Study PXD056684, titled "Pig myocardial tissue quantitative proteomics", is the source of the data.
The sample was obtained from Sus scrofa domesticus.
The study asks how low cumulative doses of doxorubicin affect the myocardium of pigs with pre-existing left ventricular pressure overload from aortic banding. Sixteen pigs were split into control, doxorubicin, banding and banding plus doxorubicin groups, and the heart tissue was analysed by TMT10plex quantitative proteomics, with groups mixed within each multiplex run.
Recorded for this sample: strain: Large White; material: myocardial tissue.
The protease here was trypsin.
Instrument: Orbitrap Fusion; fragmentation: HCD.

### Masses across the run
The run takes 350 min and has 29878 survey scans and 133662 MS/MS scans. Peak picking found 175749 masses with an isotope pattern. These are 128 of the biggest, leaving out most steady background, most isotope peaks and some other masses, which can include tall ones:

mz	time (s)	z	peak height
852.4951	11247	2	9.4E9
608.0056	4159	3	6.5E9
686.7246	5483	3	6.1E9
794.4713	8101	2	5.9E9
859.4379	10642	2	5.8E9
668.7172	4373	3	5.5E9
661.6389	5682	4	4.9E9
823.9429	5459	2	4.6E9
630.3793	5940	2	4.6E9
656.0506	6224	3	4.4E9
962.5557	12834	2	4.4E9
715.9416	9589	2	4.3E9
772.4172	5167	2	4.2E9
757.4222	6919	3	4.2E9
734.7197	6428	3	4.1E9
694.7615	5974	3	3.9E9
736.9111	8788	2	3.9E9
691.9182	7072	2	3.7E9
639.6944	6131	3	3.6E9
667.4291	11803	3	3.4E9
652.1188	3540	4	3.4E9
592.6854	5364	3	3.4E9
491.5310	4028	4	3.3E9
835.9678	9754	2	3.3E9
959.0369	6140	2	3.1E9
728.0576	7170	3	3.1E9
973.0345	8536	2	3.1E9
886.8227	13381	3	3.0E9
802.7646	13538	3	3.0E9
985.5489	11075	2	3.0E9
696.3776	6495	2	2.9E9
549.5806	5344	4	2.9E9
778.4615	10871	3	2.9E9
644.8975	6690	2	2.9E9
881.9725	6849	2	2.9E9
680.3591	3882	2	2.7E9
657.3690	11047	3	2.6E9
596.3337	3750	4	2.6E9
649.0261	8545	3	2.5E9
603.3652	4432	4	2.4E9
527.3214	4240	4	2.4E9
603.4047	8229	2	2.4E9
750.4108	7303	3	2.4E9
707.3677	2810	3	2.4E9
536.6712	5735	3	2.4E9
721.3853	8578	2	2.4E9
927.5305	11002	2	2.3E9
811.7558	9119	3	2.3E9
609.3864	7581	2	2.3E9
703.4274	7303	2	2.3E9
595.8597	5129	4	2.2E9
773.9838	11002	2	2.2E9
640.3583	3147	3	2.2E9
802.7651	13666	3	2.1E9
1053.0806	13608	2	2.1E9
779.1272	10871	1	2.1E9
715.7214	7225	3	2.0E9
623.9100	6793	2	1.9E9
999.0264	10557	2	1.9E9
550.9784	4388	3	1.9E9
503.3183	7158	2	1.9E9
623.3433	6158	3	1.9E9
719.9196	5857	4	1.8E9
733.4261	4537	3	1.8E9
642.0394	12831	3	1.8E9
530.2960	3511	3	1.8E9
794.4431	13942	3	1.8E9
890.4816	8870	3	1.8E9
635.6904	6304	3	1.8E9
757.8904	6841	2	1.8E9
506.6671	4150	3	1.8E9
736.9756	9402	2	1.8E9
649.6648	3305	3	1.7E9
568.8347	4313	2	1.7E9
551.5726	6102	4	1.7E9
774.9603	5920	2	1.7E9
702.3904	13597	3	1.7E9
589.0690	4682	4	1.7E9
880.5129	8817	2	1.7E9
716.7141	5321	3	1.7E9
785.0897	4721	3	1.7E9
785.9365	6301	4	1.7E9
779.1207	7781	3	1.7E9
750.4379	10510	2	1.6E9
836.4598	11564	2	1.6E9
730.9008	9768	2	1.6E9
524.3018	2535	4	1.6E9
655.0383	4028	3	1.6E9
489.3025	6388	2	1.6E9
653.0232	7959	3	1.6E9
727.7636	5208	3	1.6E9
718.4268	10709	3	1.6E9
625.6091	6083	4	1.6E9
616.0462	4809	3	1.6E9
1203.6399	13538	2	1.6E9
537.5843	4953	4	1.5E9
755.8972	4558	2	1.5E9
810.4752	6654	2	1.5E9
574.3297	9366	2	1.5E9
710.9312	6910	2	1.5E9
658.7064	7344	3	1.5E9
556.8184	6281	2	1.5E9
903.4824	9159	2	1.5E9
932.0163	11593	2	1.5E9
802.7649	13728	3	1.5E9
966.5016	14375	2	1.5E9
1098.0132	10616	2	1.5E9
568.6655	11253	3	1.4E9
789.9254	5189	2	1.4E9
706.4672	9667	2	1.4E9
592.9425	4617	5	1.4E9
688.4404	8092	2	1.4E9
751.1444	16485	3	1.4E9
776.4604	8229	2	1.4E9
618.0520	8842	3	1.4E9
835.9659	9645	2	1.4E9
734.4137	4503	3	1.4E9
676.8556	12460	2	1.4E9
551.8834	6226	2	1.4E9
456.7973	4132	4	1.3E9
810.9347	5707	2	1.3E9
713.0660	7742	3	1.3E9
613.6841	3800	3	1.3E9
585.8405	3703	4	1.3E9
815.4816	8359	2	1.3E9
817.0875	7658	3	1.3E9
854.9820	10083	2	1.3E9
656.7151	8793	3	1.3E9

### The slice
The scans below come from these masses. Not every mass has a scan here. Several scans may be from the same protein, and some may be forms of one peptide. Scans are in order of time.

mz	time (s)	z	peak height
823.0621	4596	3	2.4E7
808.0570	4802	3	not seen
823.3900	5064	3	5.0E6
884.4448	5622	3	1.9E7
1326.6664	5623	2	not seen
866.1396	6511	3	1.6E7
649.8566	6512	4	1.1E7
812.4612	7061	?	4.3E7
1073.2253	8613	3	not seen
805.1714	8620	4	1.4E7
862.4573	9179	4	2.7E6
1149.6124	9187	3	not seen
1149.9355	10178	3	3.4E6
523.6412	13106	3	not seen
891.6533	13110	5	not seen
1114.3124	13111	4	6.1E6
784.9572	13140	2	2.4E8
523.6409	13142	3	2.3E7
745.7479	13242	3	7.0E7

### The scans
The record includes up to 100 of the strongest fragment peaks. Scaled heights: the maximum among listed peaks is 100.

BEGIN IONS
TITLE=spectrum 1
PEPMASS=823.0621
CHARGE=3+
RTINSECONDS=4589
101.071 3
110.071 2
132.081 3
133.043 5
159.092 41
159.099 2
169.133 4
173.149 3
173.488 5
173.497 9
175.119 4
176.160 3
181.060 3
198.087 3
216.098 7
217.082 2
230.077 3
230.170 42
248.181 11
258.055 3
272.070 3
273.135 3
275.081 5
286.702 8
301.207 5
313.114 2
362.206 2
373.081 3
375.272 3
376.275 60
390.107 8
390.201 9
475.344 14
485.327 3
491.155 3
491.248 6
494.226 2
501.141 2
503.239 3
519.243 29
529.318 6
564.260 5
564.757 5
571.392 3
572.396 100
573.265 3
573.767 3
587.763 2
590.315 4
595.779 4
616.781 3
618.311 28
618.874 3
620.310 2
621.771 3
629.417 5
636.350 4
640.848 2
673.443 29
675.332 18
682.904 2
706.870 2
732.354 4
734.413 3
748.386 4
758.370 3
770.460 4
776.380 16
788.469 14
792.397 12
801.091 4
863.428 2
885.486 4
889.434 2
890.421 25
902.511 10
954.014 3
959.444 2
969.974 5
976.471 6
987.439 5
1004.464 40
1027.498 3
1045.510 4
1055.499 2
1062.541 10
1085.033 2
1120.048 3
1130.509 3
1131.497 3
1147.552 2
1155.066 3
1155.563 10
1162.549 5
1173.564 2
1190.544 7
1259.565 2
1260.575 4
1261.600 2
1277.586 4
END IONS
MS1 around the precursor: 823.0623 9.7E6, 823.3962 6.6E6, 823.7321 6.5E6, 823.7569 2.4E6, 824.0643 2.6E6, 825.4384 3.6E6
Top candidate: [+229.1629]-C[+57.0215]EVGTNNWSQC[+57.0215]NDTPVK[+229.1629]
Conf.: 99%
Explained peaks:
immonium Q: 101.071
immonium C(cam): 133.043
immonium W: 159.092
int(TN-H2O): 198.087
int(TN): 216.098
int(DT): 217.082
int(ND): 230.077
tag ion: 230.170
int(C[+57.0215]N): 275.081
y3^2: 286.702
a1: 362.206
y1: 376.275
int(C[+57.0215]ND): 390.107
b1: 390.201
y2: 475.344
int(C[+57.0215]NDT): 491.155
a2: 491.248
b2: 519.243
y3: 572.396
a3: 590.315
b3: 618.311
y4: 673.443
b4: 675.332
y10^2: 732.354
a5: 748.386
b5-H2O: 758.370
y5-H2O: 770.460
b5: 776.380
y5: 788.469
y6-NH3: 885.486
b6: 890.421
y6: 902.511
a7: 976.471
b7-NH3: 987.439
b7: 1004.464
y7-NH3: 1045.510
y7: 1062.541
a8: 1162.549
b8: 1190.544
b9-H2O: 1259.565
b9: 1277.586

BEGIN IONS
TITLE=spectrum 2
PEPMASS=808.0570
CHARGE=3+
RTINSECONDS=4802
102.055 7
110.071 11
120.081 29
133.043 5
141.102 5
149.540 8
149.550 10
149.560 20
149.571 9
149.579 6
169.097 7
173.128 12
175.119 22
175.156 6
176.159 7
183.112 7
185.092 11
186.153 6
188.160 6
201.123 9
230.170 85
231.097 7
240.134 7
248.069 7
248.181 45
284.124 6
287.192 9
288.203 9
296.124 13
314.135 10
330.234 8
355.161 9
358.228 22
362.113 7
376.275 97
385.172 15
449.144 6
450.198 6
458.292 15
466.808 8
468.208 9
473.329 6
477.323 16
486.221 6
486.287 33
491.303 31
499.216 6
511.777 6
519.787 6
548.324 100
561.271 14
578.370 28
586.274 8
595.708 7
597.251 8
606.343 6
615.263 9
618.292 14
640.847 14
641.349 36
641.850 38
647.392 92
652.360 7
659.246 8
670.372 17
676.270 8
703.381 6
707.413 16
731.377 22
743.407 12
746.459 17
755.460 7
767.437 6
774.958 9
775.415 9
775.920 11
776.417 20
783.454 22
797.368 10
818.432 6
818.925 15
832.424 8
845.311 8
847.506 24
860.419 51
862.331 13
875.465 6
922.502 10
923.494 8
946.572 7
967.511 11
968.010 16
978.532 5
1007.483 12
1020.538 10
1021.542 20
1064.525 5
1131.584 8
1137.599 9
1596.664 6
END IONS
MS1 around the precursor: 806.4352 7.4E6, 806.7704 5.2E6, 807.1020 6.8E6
Top candidate: C[+57.0215]SNSAGVGEPSEATEVTVVGDK[+229.1629]
Conf.: 99%
Explained peaks:
immonium E: 102.055
a1: 133.043
tag ion: 230.170
b2: 248.069
int(GEP): 284.124
int(EPS-H2O): 296.124
int(EPS): 314.135
b3: 362.113
y1: 376.275
int(PSEA): 385.172
b4: 449.144
int(PSEAT): 486.221
y2: 491.303
y3: 548.324
int(PSEATE): 615.263
y4: 647.392
b7-NH3: 659.246
b7: 676.270
y5: 746.459
b9-NH3: 845.311
y6: 847.506
b9: 862.331
y7: 946.572

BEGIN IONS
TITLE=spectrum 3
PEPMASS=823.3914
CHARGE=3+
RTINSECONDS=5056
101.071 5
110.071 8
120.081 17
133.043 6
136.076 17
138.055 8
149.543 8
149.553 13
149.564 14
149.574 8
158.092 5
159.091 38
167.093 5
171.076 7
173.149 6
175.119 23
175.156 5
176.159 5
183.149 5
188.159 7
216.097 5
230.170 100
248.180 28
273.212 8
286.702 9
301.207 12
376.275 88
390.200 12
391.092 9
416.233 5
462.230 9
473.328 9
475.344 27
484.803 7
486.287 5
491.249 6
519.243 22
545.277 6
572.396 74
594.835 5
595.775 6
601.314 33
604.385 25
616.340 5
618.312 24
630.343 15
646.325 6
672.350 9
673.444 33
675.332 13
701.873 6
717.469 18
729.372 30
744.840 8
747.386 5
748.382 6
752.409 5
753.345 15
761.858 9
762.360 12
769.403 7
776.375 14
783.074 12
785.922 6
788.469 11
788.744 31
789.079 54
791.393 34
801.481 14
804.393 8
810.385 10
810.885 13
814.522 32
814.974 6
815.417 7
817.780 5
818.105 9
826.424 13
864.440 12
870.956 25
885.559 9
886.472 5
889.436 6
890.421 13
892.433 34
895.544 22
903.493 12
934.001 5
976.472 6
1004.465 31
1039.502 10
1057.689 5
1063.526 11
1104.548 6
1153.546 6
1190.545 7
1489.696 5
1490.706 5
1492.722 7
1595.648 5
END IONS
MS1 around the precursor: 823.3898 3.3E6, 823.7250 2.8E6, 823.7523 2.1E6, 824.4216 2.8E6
Relative to scan 1, this peptide measures about 0.99 Da heavier. The peaks in common include that scan's b7, b8, y1, y2, y3, y3^2, y4 and y5. Moved by the same mass: scan 1's y6 to 903.493, y7 to 1063.526.
Top candidate: [+229.1629]-C[+57.0215]EVGTNNWSQC[+57.0215]N[+0.9840]DTPVK[+229.1629]
Conf.: 98%
Explained peaks:
immonium Q: 101.071
immonium C(cam): 133.043
immonium W: 159.091
tag ion: 230.170
y3^2: 286.702
y1: 376.275
b1: 390.200
int(C[+57.0215]N[+0.9840]D): 391.092
y2: 475.344
a2: 491.249
b2: 519.243
y3: 572.396
b3: 618.312
y4: 673.444
b4: 675.332
a5: 748.382
b5: 776.375
y5: 788.469
y6-NH3: 886.472
b6: 890.421
y6: 903.493
a7: 976.472
b7: 1004.465
y7: 1063.526
b8: 1190.545

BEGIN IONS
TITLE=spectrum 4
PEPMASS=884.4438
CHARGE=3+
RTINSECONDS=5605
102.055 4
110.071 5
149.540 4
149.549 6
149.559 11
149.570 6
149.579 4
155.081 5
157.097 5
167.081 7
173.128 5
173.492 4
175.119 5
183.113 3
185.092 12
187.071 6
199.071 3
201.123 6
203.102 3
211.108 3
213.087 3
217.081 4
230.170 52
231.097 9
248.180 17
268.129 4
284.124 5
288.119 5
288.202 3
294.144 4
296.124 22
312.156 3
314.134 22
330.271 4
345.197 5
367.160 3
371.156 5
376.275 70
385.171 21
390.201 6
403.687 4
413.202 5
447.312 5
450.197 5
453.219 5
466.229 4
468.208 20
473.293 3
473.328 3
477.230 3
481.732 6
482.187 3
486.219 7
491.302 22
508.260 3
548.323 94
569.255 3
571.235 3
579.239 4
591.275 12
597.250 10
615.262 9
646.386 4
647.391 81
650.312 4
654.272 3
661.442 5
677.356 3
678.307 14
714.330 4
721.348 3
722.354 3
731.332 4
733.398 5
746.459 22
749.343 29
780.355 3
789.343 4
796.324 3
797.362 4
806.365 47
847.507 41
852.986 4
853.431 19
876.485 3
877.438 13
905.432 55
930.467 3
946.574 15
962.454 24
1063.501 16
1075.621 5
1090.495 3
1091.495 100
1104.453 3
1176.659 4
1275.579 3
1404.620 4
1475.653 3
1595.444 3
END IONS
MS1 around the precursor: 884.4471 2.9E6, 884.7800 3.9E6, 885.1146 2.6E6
Relative to scan 2, this peptide measures about 229.16 Da heavier. The peaks in common include scan 2's y1, y2, y3, y4, y5, y6 and y7. Moved by the same mass: scan 2's b2 to 477.230, b3 to 591.275, b4 to 678.307, b7 to 905.432, b9 to 1091.495.
Top candidate: [+229.1629]-C[+57.0215]SNSAGVGEPSEATEVTVVGDK[+229.1629]
Conf.: 99%
Explained peaks:
immonium E: 102.055
int(GV): 157.097
int(PS-H2O): 167.081
int(VT-CO): 173.128
int(VT-H2O): 183.113
int(PS): 185.092
int(GE): 187.071
int(SE-H2O): 199.071
int(VT): 201.123
int(TE-CO): 203.102
int(TE-H2O): 213.087
int(SE): 217.081
tag ion: 230.170
int(TE): 231.097
int(GEP): 284.124
int(SEA): 288.119
int(EPS-H2O): 296.124
int(EPS): 314.134
int(GEPS): 371.156
y1: 376.275
int(PSEA): 385.171
b1: 390.201
y2-H2O: 473.293
b2: 477.230
int(PSEAT): 486.219
y2: 491.302
y3: 548.323
b3: 591.275
int(PSEATE): 615.262
y4: 647.391
a4: 650.312
b4: 678.307
a5: 721.348
b5-H2O: 731.332
y5: 746.459
b5: 749.343
b6-NH3: 789.343
b6: 806.365
y6: 847.507
a7: 877.438
b7: 905.432
y7: 946.574
b8: 962.454
a9: 1063.501
y8: 1075.621
b9: 1091.495
y9: 1176.659
b11: 1275.579
b12: 1404.620
b13: 1475.653

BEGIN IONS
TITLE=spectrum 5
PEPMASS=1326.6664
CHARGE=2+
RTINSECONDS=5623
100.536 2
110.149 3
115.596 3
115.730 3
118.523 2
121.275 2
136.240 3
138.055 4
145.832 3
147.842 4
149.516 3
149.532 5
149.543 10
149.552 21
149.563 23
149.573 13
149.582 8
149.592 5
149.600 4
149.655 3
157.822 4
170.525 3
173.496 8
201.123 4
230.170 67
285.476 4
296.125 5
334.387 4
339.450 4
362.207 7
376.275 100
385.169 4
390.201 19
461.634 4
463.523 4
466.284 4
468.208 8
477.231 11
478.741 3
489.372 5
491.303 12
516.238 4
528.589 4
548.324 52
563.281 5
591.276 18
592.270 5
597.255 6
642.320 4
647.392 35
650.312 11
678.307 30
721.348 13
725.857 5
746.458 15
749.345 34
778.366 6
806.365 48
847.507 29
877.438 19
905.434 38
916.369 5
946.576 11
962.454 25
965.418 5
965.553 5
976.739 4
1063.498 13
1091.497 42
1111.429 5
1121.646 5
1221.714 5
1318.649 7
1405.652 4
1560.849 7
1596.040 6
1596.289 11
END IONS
Top candidate: [+229.1629]-C[+57.0215]SNSAGVGEPSEATEVTVVGDK[+229.1629] with an M+1 precursor
Conf.: 99%
Explained peaks:
int(VT): 201.123
tag ion: 230.170
a1: 362.207
y1: 376.275
int(PSEA): 385.169
b1: 390.201
b2: 477.231
y2: 491.303
y3: 548.324
a3: 563.281
b3: 591.276
y4: 647.392
a4: 650.312
b4: 678.307
a5: 721.348
y5: 746.458
b5: 749.345
a6: 778.366
b6: 806.365
y6: 847.507
a7: 877.438
b7: 905.434
y7: 946.576
b8: 962.454
a9: 1063.498
b9: 1091.497

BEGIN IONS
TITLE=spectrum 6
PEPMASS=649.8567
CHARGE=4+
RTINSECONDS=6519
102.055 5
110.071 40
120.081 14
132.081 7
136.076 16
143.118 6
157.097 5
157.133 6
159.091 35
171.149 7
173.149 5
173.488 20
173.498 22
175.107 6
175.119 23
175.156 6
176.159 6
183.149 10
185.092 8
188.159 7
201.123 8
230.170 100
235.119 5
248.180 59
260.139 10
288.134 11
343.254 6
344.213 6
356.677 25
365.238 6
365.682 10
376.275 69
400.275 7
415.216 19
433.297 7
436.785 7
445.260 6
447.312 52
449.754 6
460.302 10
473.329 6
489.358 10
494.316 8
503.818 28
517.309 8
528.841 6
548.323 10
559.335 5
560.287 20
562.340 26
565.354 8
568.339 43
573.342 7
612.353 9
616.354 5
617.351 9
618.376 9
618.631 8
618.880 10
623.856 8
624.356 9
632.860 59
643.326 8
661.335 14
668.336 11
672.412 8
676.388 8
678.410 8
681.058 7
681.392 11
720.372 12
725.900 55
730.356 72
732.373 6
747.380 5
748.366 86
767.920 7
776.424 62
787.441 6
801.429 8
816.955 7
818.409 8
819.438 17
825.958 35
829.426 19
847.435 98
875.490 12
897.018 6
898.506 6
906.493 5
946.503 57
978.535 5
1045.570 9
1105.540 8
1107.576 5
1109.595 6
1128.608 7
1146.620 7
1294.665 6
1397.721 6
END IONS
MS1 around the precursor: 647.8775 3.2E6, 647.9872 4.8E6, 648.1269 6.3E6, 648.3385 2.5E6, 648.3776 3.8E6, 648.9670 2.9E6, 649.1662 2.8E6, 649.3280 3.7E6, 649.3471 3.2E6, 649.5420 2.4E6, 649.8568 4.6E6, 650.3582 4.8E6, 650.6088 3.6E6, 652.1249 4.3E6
Top candidate: [+229.1629]-NTDTSVVVTWEESK[+229.1629]DAK[+229.1629]
Conf.: 99%
Explained peaks:
immonium E: 102.055
immonium W: 159.091
int(VT): 201.123
tag ion: 230.170
int(TW-CO): 260.139
int(TW): 288.134
b1: 344.213
y1: 376.275
b2: 445.260
y2: 447.312
y4^2: 460.302
y5^2: 503.818
y6-H2O^2: 559.335
b3: 560.287
y3: 562.340
y6^2: 568.339
y7-H2O^2: 623.856
y7-H2O^2 iso1: 624.356
y7^2: 632.860
b4-H2O: 643.326
b4: 661.335
a5: 720.372
y8^2: 725.900
b5-H2O: 730.356
b5: 748.366
y9^2: 776.424
y10-H2O^2: 816.955
a6: 819.438
y10^2: 825.958
b6-H2O: 829.426
b6: 847.435
y11^2: 875.490
b7: 946.503
b8: 1045.570
b9-H2O: 1128.608
b9: 1146.620

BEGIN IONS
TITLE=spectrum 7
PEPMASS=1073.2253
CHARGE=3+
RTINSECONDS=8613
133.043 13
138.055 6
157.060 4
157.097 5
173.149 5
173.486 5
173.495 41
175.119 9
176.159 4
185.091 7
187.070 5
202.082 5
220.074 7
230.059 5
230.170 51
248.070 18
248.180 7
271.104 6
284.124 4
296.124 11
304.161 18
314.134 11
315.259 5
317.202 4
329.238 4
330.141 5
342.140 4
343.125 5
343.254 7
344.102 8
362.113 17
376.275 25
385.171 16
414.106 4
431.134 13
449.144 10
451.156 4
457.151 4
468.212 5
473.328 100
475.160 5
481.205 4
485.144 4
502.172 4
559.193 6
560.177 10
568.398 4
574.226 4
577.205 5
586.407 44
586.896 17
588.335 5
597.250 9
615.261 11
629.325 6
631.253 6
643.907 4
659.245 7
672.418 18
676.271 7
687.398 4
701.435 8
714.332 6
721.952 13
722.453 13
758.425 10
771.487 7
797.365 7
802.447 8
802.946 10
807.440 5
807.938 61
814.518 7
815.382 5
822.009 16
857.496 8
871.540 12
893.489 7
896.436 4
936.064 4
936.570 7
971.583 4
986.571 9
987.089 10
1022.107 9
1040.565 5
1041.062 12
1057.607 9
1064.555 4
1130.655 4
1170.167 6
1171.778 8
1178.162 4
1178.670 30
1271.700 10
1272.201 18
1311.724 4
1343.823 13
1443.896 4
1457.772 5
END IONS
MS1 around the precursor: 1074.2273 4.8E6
Relative to scan 2, this peptide measures about 795.50 Da heavier. Recurring here: that scan's b2, b3, b4, b7 and y1. Moved by the same mass: scan 2's y3 to 1343.823 (y8 here).
Top candidate: C[+57.0215]SNSAGVGEPSEATEVTVVGDK[+229.1629]LDIPK[+229.1629]
Conf.: 99%
Explained peaks:
a1: 133.043
int(GV): 157.097
int(PS): 185.091
int(GE): 187.070
int(SN): 202.082
a2: 220.074
b2-H2O: 230.059
tag ion: 230.170
b2: 248.070
int(GEP): 284.124
int(EPS-H2O): 296.124
int(EPS): 314.134
int(NSAG): 330.141
b3-H2O: 344.102
b3: 362.113
y1: 376.275
int(PSEA): 385.171
b4-H2O: 431.134
b4: 449.144
y2: 473.328
b5-H2O: 502.172
b6-H2O: 559.193
b6-NH3: 560.177
y3-H2O: 568.398
b6: 577.205
y3: 586.407
int(PSEATE): 615.261
y7^2: 643.907
b7-NH3: 659.245
y8^2: 672.418
b7: 676.271
y4: 701.435
y9^2: 721.952
y9^2 iso1: 722.453
y10^2: 771.487
y5: 814.518
y11^2: 822.009
y12^2: 871.540
y13^2: 936.064
y13^2 iso1: 936.570
y15^2: 1022.107
y18-NH3^2: 1170.167
y6: 1171.778
y18^2: 1178.670
y20^2: 1271.700
y20^2 iso1: 1272.201
y8: 1343.823

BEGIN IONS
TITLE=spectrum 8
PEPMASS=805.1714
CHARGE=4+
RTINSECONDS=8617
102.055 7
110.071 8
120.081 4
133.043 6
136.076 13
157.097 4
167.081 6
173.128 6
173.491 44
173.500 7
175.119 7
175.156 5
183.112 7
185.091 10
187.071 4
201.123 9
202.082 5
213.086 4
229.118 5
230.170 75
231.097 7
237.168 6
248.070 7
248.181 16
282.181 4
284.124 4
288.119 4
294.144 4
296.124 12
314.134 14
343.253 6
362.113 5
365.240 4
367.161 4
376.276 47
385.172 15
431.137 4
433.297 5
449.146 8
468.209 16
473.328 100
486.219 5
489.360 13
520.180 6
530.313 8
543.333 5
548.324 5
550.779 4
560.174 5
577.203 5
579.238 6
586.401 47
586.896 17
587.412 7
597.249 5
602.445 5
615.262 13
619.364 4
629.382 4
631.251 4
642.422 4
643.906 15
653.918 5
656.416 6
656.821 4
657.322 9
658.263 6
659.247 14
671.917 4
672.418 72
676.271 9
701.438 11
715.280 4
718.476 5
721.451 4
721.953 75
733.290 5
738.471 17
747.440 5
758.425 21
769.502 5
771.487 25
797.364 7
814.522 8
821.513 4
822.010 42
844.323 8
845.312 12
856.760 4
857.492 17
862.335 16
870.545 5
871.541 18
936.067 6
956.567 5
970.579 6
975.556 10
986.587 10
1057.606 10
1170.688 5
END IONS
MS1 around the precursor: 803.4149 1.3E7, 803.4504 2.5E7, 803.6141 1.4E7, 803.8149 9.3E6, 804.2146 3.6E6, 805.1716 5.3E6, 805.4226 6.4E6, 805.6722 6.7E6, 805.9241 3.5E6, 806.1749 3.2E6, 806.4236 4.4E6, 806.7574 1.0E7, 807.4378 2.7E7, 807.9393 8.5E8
The same neutral mass as scan 7, at another charge and at about the same time. Shared peaks include scan 7's y5, y7^2, y8^2, y9^2, y10^2, y11^2, y12^2 and y13^2.
Top candidate: C[+57.0215]SNSAGVGEPSEATEVTVVGDK[+229.1629]LDIPK[+229.1629]
Conf.: 99%
Explained peaks:
immonium E: 102.055
a1: 133.043
int(GV): 157.097
int(PS-H2O): 167.081
int(VT-CO): 173.128
int(VT-H2O): 183.112
int(PS): 185.091
int(GE): 187.071
int(VT): 201.123
int(SN): 202.082
int(TE-H2O): 213.086
int(EV): 229.118
tag ion: 230.170
int(TE): 231.097
y2^2: 237.168
b2: 248.070
int(GEP): 284.124
int(SEA): 288.119
int(EPS-H2O): 296.124
int(EPS): 314.134
b3: 362.113
y1: 376.276
int(PSEA): 385.172
b4-H2O: 431.137
b4: 449.146
y2: 473.328
int(PSEAT): 486.219
b5: 520.180
int(GDK[+229.1629]): 530.313
b6-NH3: 560.174
b6: 577.203
int(PSEATE): 615.262
int(VGDK[+229.1629]): 629.382
y7^2: 643.906
b7-H2O: 658.263
b7-NH3: 659.247
y8^2: 672.418
b7: 676.271
y4: 701.438
b8-H2O: 715.280
y9^2: 721.953
b8: 733.290
y10^2: 771.487
y5: 814.522
y11^2: 822.010
b9-H2O: 844.323
b9-NH3: 845.312
b9: 862.335
y12^2: 871.541
y13^2: 936.067
y14^2: 986.587

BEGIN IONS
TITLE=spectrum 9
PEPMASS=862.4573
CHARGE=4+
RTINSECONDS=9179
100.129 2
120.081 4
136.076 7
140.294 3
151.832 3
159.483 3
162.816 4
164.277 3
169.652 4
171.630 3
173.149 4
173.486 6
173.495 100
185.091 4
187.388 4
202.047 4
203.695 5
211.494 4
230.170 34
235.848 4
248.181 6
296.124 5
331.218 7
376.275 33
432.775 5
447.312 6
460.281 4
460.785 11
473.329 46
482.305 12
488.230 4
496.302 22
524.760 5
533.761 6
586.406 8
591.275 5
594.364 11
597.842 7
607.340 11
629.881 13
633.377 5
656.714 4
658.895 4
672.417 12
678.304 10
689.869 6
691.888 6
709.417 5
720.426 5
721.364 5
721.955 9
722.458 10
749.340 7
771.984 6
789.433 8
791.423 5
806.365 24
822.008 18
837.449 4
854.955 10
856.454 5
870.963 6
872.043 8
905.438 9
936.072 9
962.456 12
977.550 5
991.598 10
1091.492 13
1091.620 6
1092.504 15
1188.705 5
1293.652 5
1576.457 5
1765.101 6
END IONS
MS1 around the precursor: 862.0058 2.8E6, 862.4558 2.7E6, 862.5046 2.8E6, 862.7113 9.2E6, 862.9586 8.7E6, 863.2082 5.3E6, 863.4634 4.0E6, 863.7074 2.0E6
Against scan 8, this peptide measures about 229.14 Da heavier. The peaks in common include scan 8's y1, y2, y8^2, y9^2, y11^2 and y13^2. Shifted by that mass: that scan's b4 to 678.304, b5 to 749.340, b6 to 806.365, b9 to 1091.492.
Top candidate: [+229.1629]-C[+57.0215]SNSAGVGEPSEATEVTVVGDK[+229.1629]LDIPK[+229.1629]
Conf.: 90%
Explained peaks:
tag ion: 230.170
y1: 376.275
y2: 473.329
y3: 586.406
b3: 591.275
y8^2: 672.417
b4: 678.304
y9^2: 721.955
y9^2 iso1: 722.458
b5: 749.340
b6: 806.365
y11^2: 822.008
b7: 905.438
y13^2: 936.072
b8: 962.456
b9: 1091.492
b9 iso1: 1092.504

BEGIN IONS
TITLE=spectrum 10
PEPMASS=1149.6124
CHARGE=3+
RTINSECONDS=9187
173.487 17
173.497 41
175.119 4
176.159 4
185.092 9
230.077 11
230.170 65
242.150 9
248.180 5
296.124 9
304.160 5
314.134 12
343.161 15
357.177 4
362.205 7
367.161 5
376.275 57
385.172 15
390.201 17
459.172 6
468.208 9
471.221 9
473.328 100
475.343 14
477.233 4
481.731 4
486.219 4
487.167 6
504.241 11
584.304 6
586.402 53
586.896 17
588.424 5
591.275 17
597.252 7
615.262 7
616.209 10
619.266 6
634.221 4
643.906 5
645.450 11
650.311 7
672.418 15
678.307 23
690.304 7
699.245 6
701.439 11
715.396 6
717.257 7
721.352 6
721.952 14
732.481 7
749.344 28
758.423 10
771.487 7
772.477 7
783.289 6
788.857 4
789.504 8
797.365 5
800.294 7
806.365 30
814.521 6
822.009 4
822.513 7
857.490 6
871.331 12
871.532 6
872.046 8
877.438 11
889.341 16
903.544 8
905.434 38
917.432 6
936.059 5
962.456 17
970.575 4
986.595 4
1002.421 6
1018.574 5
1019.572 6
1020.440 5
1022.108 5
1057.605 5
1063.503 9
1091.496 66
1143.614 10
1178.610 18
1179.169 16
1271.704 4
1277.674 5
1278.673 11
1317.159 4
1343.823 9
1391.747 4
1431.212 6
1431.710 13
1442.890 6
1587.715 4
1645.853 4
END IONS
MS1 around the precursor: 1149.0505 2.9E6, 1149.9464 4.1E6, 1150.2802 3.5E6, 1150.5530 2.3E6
The same neutral mass as scan 9, at another charge and at about the same time. Recurring here: that scan's b8, b9, y1, y2, y8^2, y9^2, y11^2 and y13^2.
Top candidate: [+229.1629]-C[+57.0215]SNSAGVGEPSEATEVTVVGDK[+229.1629]LDIPK[+229.1629]
Conf.: 99%
Explained peaks:
int(PS): 185.092
tag ion: 230.170
int(EPS-H2O): 296.124
int(EPS): 314.134
int(GVGE): 343.161
a1: 362.205
y1: 376.275
int(PSEA): 385.172
b1: 390.201
y2: 473.328
b2: 477.233
int(PSEAT): 486.219
b3: 591.275
int(PSEATE): 615.262
y7^2: 643.906
a4: 650.311
y8^2: 672.418
b4: 678.307
y4: 701.439
a5: 721.352
y9^2: 721.952
b5: 749.344
y10^2: 771.487
b6: 806.365
y5: 814.521
y11^2: 822.009
y11^2 iso1: 822.513
a7: 877.438
b7: 905.434
y13^2: 936.059
b8: 962.456
y14^2: 986.595
y15^2: 1022.108
a9: 1063.503
b9: 1091.496
precursor-H2O^3: 1143.614
y20^2: 1271.704
b22^2: 1317.159
y8: 1343.823
b24^2: 1431.212
b24^2 iso1: 1431.710
y9: 1442.890

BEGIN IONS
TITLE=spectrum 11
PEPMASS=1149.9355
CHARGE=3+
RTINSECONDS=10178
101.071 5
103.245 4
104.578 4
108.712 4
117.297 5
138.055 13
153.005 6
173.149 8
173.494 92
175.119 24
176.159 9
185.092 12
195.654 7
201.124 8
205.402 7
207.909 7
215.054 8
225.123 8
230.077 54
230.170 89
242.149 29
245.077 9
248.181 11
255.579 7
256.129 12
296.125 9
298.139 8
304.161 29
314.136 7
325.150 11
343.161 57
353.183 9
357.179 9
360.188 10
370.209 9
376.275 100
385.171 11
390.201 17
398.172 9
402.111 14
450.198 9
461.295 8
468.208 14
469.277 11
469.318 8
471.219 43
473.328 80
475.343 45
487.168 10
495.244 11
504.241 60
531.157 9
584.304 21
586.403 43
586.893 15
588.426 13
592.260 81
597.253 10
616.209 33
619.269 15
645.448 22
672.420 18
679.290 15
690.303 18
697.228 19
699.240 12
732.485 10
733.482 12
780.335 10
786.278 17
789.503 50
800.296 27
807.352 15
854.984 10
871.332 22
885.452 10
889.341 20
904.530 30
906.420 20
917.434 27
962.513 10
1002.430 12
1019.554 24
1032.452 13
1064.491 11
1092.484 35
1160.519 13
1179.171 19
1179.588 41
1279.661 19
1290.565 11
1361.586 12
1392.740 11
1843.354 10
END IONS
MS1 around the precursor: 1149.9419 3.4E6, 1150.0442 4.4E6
Against scan 10, the neutral mass is about 0.97 Da heavier. The peaks in common include scan 10's b1, y1, y2 and y8^2. Moved by the same mass: that scan's b4 to 679.290, b6 to 807.352, b7 to 906.420, b9 to 1092.484.
Top candidate: [+229.1629]-C[+57.0215]SN[+0.9840]SAGVGEPSEATEVTVVGDK[+229.1629]LDIPK[+229.1629]
Conf.: 90%
Explained peaks:
tag ion: 230.170
int(EPS-H2O): 296.125
int(EPS): 314.136
int(GVGE): 343.161
y1: 376.275
int(PSEA): 385.171
b1: 390.201
y2: 473.328
b3: 592.260
y8^2: 672.420
b4: 679.290
b6: 807.352
b7: 906.420
a9: 1064.491
b9: 1092.484

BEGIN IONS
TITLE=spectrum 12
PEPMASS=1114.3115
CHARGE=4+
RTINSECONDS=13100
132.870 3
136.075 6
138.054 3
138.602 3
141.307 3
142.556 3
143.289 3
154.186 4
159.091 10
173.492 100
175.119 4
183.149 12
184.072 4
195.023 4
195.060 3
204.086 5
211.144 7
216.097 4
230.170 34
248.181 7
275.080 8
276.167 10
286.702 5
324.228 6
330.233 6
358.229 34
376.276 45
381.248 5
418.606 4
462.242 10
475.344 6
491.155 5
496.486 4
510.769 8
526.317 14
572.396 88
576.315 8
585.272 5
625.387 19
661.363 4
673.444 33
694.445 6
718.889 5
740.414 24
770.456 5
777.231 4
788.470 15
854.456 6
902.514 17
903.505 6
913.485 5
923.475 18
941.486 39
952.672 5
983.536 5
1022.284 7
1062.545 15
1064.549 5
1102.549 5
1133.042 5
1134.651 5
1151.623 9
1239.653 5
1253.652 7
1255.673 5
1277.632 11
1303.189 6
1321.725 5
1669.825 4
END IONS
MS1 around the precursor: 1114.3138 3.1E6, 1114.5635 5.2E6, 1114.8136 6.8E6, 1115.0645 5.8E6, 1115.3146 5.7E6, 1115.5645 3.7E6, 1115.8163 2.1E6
Compared with scan 1, the neutral mass is about 1987.05 Da heavier. The peaks in common include that scan's y1, y2, y3, y3^2, y4, y5, y6 and y7.
Top candidate: [+229.1629]-QPAVDGGSPILGYFIDK[+229.1629]C[+57.0215]EVGTNNWSQC[+57.0215]NDTPVK[+229.1629]
Conf.: 99%
Explained peaks:
immonium Y: 136.075
immonium W: 159.091
int(PI-CO): 183.149
int(PI): 211.144
int(TN): 216.097
tag ion: 230.170
int(C[+57.0215]N): 275.080
y3^2: 286.702
int(PIL): 324.228
a1: 330.233
b1: 358.229
y1: 376.276
int(PILG): 381.248
y2: 475.344
int(C[+57.0215]NDT): 491.155
b3: 526.317
y3: 572.396
b4: 625.387
y4: 673.444
b5: 740.414
y5-H2O: 770.456
y5: 788.470
b7: 854.456
y6: 902.514
b8-H2O: 923.475
b8: 941.486
y7: 1062.545
b10: 1151.623
b19^2: 1253.652
y9: 1277.632
b20^2: 1303.189
b12: 1321.725

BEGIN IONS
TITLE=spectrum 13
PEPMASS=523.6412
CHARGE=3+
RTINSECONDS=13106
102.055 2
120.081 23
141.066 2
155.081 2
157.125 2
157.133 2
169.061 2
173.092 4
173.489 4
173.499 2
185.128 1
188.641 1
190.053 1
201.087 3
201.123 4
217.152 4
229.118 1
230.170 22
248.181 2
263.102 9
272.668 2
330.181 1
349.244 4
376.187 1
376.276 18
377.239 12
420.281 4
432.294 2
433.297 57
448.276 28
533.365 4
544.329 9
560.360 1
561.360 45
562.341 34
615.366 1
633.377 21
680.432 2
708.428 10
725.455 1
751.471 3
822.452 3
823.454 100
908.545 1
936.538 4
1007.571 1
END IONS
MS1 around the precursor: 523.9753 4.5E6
Top candidate: [+229.1629]-FALFDLAEGK[+229.1629]
Conf.: 99%
Explained peaks:
immonium E: 102.055
immonium F: 120.081
int(AL-CO): 157.133
int(AE-CO): 173.092
int(AL): 185.128
y1^2: 188.641
int(AE): 201.087
int(DL-CO): 201.123
y2^2: 217.152
int(DL): 229.118
tag ion: 230.170
int(FD): 263.102
y3-H2O^2: 272.668
a1: 349.244
int(LFD): 376.187
y1: 376.276
b1: 377.239
a2: 420.281
y2: 433.297
b2: 448.276
a3: 533.365
y3-H2O: 544.329
b3: 561.360
y3: 562.341
y4-H2O: 615.366
y4: 633.377
a4: 680.432
b4: 708.428
b5: 823.454
a6: 908.545
b6: 936.538
b7: 1007.571

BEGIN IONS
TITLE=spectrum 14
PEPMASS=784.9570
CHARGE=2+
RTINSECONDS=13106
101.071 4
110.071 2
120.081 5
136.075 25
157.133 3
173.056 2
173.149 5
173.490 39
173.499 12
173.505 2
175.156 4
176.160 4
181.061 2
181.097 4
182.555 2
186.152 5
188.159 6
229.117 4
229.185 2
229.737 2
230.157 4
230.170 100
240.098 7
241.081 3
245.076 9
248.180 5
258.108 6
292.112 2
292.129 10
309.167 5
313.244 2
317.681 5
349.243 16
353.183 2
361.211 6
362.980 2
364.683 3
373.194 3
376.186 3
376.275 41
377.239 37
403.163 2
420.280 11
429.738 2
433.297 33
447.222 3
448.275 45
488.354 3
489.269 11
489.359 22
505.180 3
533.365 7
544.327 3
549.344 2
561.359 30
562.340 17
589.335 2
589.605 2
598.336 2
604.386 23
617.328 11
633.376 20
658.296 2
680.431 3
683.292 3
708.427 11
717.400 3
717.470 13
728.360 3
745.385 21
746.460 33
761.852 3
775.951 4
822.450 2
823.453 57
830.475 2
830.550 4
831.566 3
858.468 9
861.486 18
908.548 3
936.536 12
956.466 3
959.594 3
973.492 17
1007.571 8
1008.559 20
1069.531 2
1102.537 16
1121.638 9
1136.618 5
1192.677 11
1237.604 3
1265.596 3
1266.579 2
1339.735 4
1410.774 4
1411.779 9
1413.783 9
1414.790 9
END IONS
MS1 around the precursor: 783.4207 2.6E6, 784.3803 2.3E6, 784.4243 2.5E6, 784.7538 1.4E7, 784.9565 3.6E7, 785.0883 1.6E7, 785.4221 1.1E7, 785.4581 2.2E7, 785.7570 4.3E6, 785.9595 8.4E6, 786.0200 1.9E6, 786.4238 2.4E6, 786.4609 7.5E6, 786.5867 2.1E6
The same neutral mass as scan 13, in a different charge state and at about the same time. Shared peaks include that scan's b4, b5, b6, b7, y1, y2, y3 and y4.
Top candidate: [+229.1629]-FALFDLAEGK[+229.1629]
Conf.: 99%
Explained peaks:
immonium F: 120.081
int(DL): 229.117
tag ion: 230.170
int(AEG-H2O): 240.098
int(AEG): 258.108
a1: 349.243
int(LFD): 376.186
y1: 376.275
b1: 377.239
a2: 420.280
y2: 433.297
int(ALFD): 447.222
b2: 448.275
a3: 533.365
y3-H2O: 544.327
b3: 561.359
y3: 562.340
y4: 633.376
a4: 680.431
b4: 708.427
y5: 746.460
precursor-H2O^2: 775.951
b5: 823.453
y6: 861.486
a6: 908.548
b6: 936.536
b7: 1007.571
y7: 1008.559
y8: 1121.638
b8: 1136.618
y9: 1192.677
Likely interfering peptide: [+229.1629]-MQQQLDEYQELLDIK[+229.1629] (3+, m/z 784.75): b2 489.269, y2 489.359, y3 604.386, b3 617.328, y4 717.470, b4 745.385, y5 830.550, b5 858.468, y6 959.594, b6 973.492, b7 1102.537, b8 1265.596

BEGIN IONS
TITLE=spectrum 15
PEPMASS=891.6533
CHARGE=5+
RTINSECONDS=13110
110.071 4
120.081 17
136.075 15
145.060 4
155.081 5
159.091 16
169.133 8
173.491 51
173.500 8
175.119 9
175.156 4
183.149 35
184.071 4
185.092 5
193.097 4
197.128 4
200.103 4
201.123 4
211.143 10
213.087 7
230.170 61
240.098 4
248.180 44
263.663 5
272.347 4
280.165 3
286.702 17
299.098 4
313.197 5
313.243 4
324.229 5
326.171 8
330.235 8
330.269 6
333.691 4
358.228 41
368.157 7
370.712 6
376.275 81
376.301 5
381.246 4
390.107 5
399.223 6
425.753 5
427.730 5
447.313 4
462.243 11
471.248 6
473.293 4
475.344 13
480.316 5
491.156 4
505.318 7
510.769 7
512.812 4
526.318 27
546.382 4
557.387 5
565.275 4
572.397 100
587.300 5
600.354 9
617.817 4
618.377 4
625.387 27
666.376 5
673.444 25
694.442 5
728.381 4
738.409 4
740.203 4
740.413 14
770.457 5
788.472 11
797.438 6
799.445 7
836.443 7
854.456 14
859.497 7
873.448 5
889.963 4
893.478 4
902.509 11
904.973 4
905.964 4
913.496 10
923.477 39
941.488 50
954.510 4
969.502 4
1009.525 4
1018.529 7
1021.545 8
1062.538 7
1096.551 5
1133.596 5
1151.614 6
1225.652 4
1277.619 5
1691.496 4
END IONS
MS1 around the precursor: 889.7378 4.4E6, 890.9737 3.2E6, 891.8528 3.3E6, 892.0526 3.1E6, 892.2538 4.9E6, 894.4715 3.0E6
The same neutral mass as scan 12, at another charge and at about the same time. The peaks in common include that scan's y1, y2, y3, y3^2, y4, y5, y6 and y7.
Top candidate: [+229.1629]-QPAVDGGSPILGYFIDK[+229.1629]C[+57.0215]EVGTNNWSQC[+57.0215]NDTPVK[+229.1629]
Conf.: 90%
Explained peaks:
immonium F: 120.081
immonium Y: 136.075
int(GS): 145.060
immonium W: 159.091
int(PV-CO): 169.133
int(PI-CO): 183.149
int(SP): 185.092
int(PV): 197.128
int(PI): 211.143
tag ion: 230.170
y3^2: 286.702
int(PIL): 324.229
a1: 330.235
b1: 358.228
int(GYF): 368.157
y1: 376.275
int(C[+57.0215]ND): 390.107
int(DK[+229.1629]): 473.293
y2: 475.344
int(C[+57.0215]NDT): 491.156
b3: 526.318
y3: 572.397
b4: 625.387
y4: 673.444
b5: 740.413
y5-H2O: 770.457
y5: 788.472
b6: 797.438
b7-H2O: 836.443
b7: 854.456
y6: 902.509
a8: 913.496
b8-H2O: 923.477
b8: 941.488
y7: 1062.538

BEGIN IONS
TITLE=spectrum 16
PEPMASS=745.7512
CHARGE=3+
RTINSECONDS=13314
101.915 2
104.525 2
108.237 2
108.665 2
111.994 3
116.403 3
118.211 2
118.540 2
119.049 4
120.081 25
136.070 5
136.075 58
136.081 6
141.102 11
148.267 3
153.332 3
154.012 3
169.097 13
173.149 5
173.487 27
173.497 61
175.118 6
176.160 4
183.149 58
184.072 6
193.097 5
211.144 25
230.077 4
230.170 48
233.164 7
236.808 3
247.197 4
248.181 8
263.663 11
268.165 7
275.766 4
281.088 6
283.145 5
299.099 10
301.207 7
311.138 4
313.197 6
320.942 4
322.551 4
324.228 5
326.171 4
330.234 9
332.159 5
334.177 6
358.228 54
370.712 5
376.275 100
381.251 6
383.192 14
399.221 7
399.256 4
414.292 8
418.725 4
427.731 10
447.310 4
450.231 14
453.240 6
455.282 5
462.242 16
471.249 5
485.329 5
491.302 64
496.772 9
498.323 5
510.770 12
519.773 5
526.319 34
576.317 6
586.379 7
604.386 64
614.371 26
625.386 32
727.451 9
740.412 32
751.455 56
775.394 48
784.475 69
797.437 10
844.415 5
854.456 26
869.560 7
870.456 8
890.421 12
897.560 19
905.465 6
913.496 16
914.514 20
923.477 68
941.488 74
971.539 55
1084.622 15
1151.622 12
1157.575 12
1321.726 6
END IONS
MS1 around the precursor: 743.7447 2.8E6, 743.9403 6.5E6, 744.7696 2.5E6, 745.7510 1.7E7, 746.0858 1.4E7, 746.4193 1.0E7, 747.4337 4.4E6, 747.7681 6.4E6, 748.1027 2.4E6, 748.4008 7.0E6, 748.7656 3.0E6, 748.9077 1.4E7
Relative to scan 12, this peptide measures about 2218.99 Da lighter. Shared peaks include that scan's b3, b4, b5, b7, b8, b10, b12 and y1.
Top candidate: [+229.1629]-QPAVDGGSPILGYFIDK[+229.1629]
Conf.: 99%
Explained peaks:
immonium F: 120.081
immonium Y: 136.075
int(PA-CO): 141.102
int(PA): 169.097
int(PI-CO): 183.149
int(PI): 211.144
int(DGG): 230.077
tag ion: 230.170
int(PAV): 268.165
int(YF-CO): 283.145
int(YF): 311.138
int(PIL): 324.228
a1: 330.234
int(LGY): 334.177
b1: 358.228
y1: 376.275
int(PILG): 381.251
int(PAVD): 383.192
b2: 455.282
y2: 491.302
a3: 498.323
b3: 526.319
y3-H2O: 586.379
y3: 604.386
b4: 625.386
b5: 740.412
y4: 751.455
b6: 797.437
b7: 854.456
a8: 913.496
y5: 914.514
b8-H2O: 923.477
b8: 941.488
y6: 971.539
y7: 1084.622
b10: 1151.622
b12: 1321.726

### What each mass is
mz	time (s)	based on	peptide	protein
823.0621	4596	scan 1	[+229.1629]-C[+57.0215]EVGTNNWSQC[+57.0215]NDTPVK[+229.1629]	MYOM1
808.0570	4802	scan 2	C[+57.0215]SNSAGVGEPSEATEVTVVGDK[+229.1629]	MYOM1
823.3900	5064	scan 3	[+229.1629]-C[+57.0215]EVGTNNWSQC[+57.0215]N[+0.9840]DTPVK[+229.1629]	MYOM1
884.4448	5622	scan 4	[+229.1629]-C[+57.0215]SNSAGVGEPSEATEVTVVGDK[+229.1629]	MYOM1
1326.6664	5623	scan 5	[+229.1629]-C[+57.0215]SNSAGVGEPSEATEVTVVGDK[+229.1629] with an M+1 precursor	MYOM1
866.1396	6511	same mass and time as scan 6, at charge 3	[+229.1629]-NTDTSVVVTWEESK[+229.1629]DAK[+229.1629]	MYOM1
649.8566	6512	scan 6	[+229.1629]-NTDTSVVVTWEESK[+229.1629]DAK[+229.1629]	MYOM1
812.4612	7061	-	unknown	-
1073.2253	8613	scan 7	C[+57.0215]SNSAGVGEPSEATEVTVVGDK[+229.1629]LDIPK[+229.1629]	MYOM1
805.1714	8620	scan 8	C[+57.0215]SNSAGVGEPSEATEVTVVGDK[+229.1629]LDIPK[+229.1629]	MYOM1
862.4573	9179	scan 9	[+229.1629]-C[+57.0215]SNSAGVGEPSEATEVTVVGDK[+229.1629]LDIPK[+229.1629]	MYOM1
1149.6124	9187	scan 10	[+229.1629]-C[+57.0215]SNSAGVGEPSEATEVTVVGDK[+229.1629]LDIPK[+229.1629]	MYOM1
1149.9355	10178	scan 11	[+229.1629]-C[+57.0215]SN[+0.9840]SAGVGEPSEATEVTVVGDK[+229.1629]LDIPK[+229.1629]	MYOM1
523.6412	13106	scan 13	[+229.1629]-FALFDLAEGK[+229.1629]	MYOM1
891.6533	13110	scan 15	[+229.1629]-QPAVDGGSPILGYFIDK[+229.1629]C[+57.0215]EVGTNNWSQC[+57.0215]NDTPVK[+229.1629]	MYOM1
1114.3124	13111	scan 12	[+229.1629]-QPAVDGGSPILGYFIDK[+229.1629]C[+57.0215]EVGTNNWSQC[+57.0215]NDTPVK[+229.1629]	MYOM1
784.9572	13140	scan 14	[+229.1629]-FALFDLAEGK[+229.1629]	MYOM1
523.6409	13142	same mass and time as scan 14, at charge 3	[+229.1629]-FALFDLAEGK[+229.1629]	MYOM1
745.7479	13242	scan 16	[+229.1629]-QPAVDGGSPILGYFIDK[+229.1629]	MYOM1

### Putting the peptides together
- Scans 1, 2, 3, 4, 5, 6, 7, 8, 9, 10, 11, 12, 13, 14, 15 and 16: 7 peptides of Myomesin-1 (MYOM1, A0A5G2RCH7). These scans cover residues 500-533, 664-673, 681-707 and 717-733 of its 1559 residues.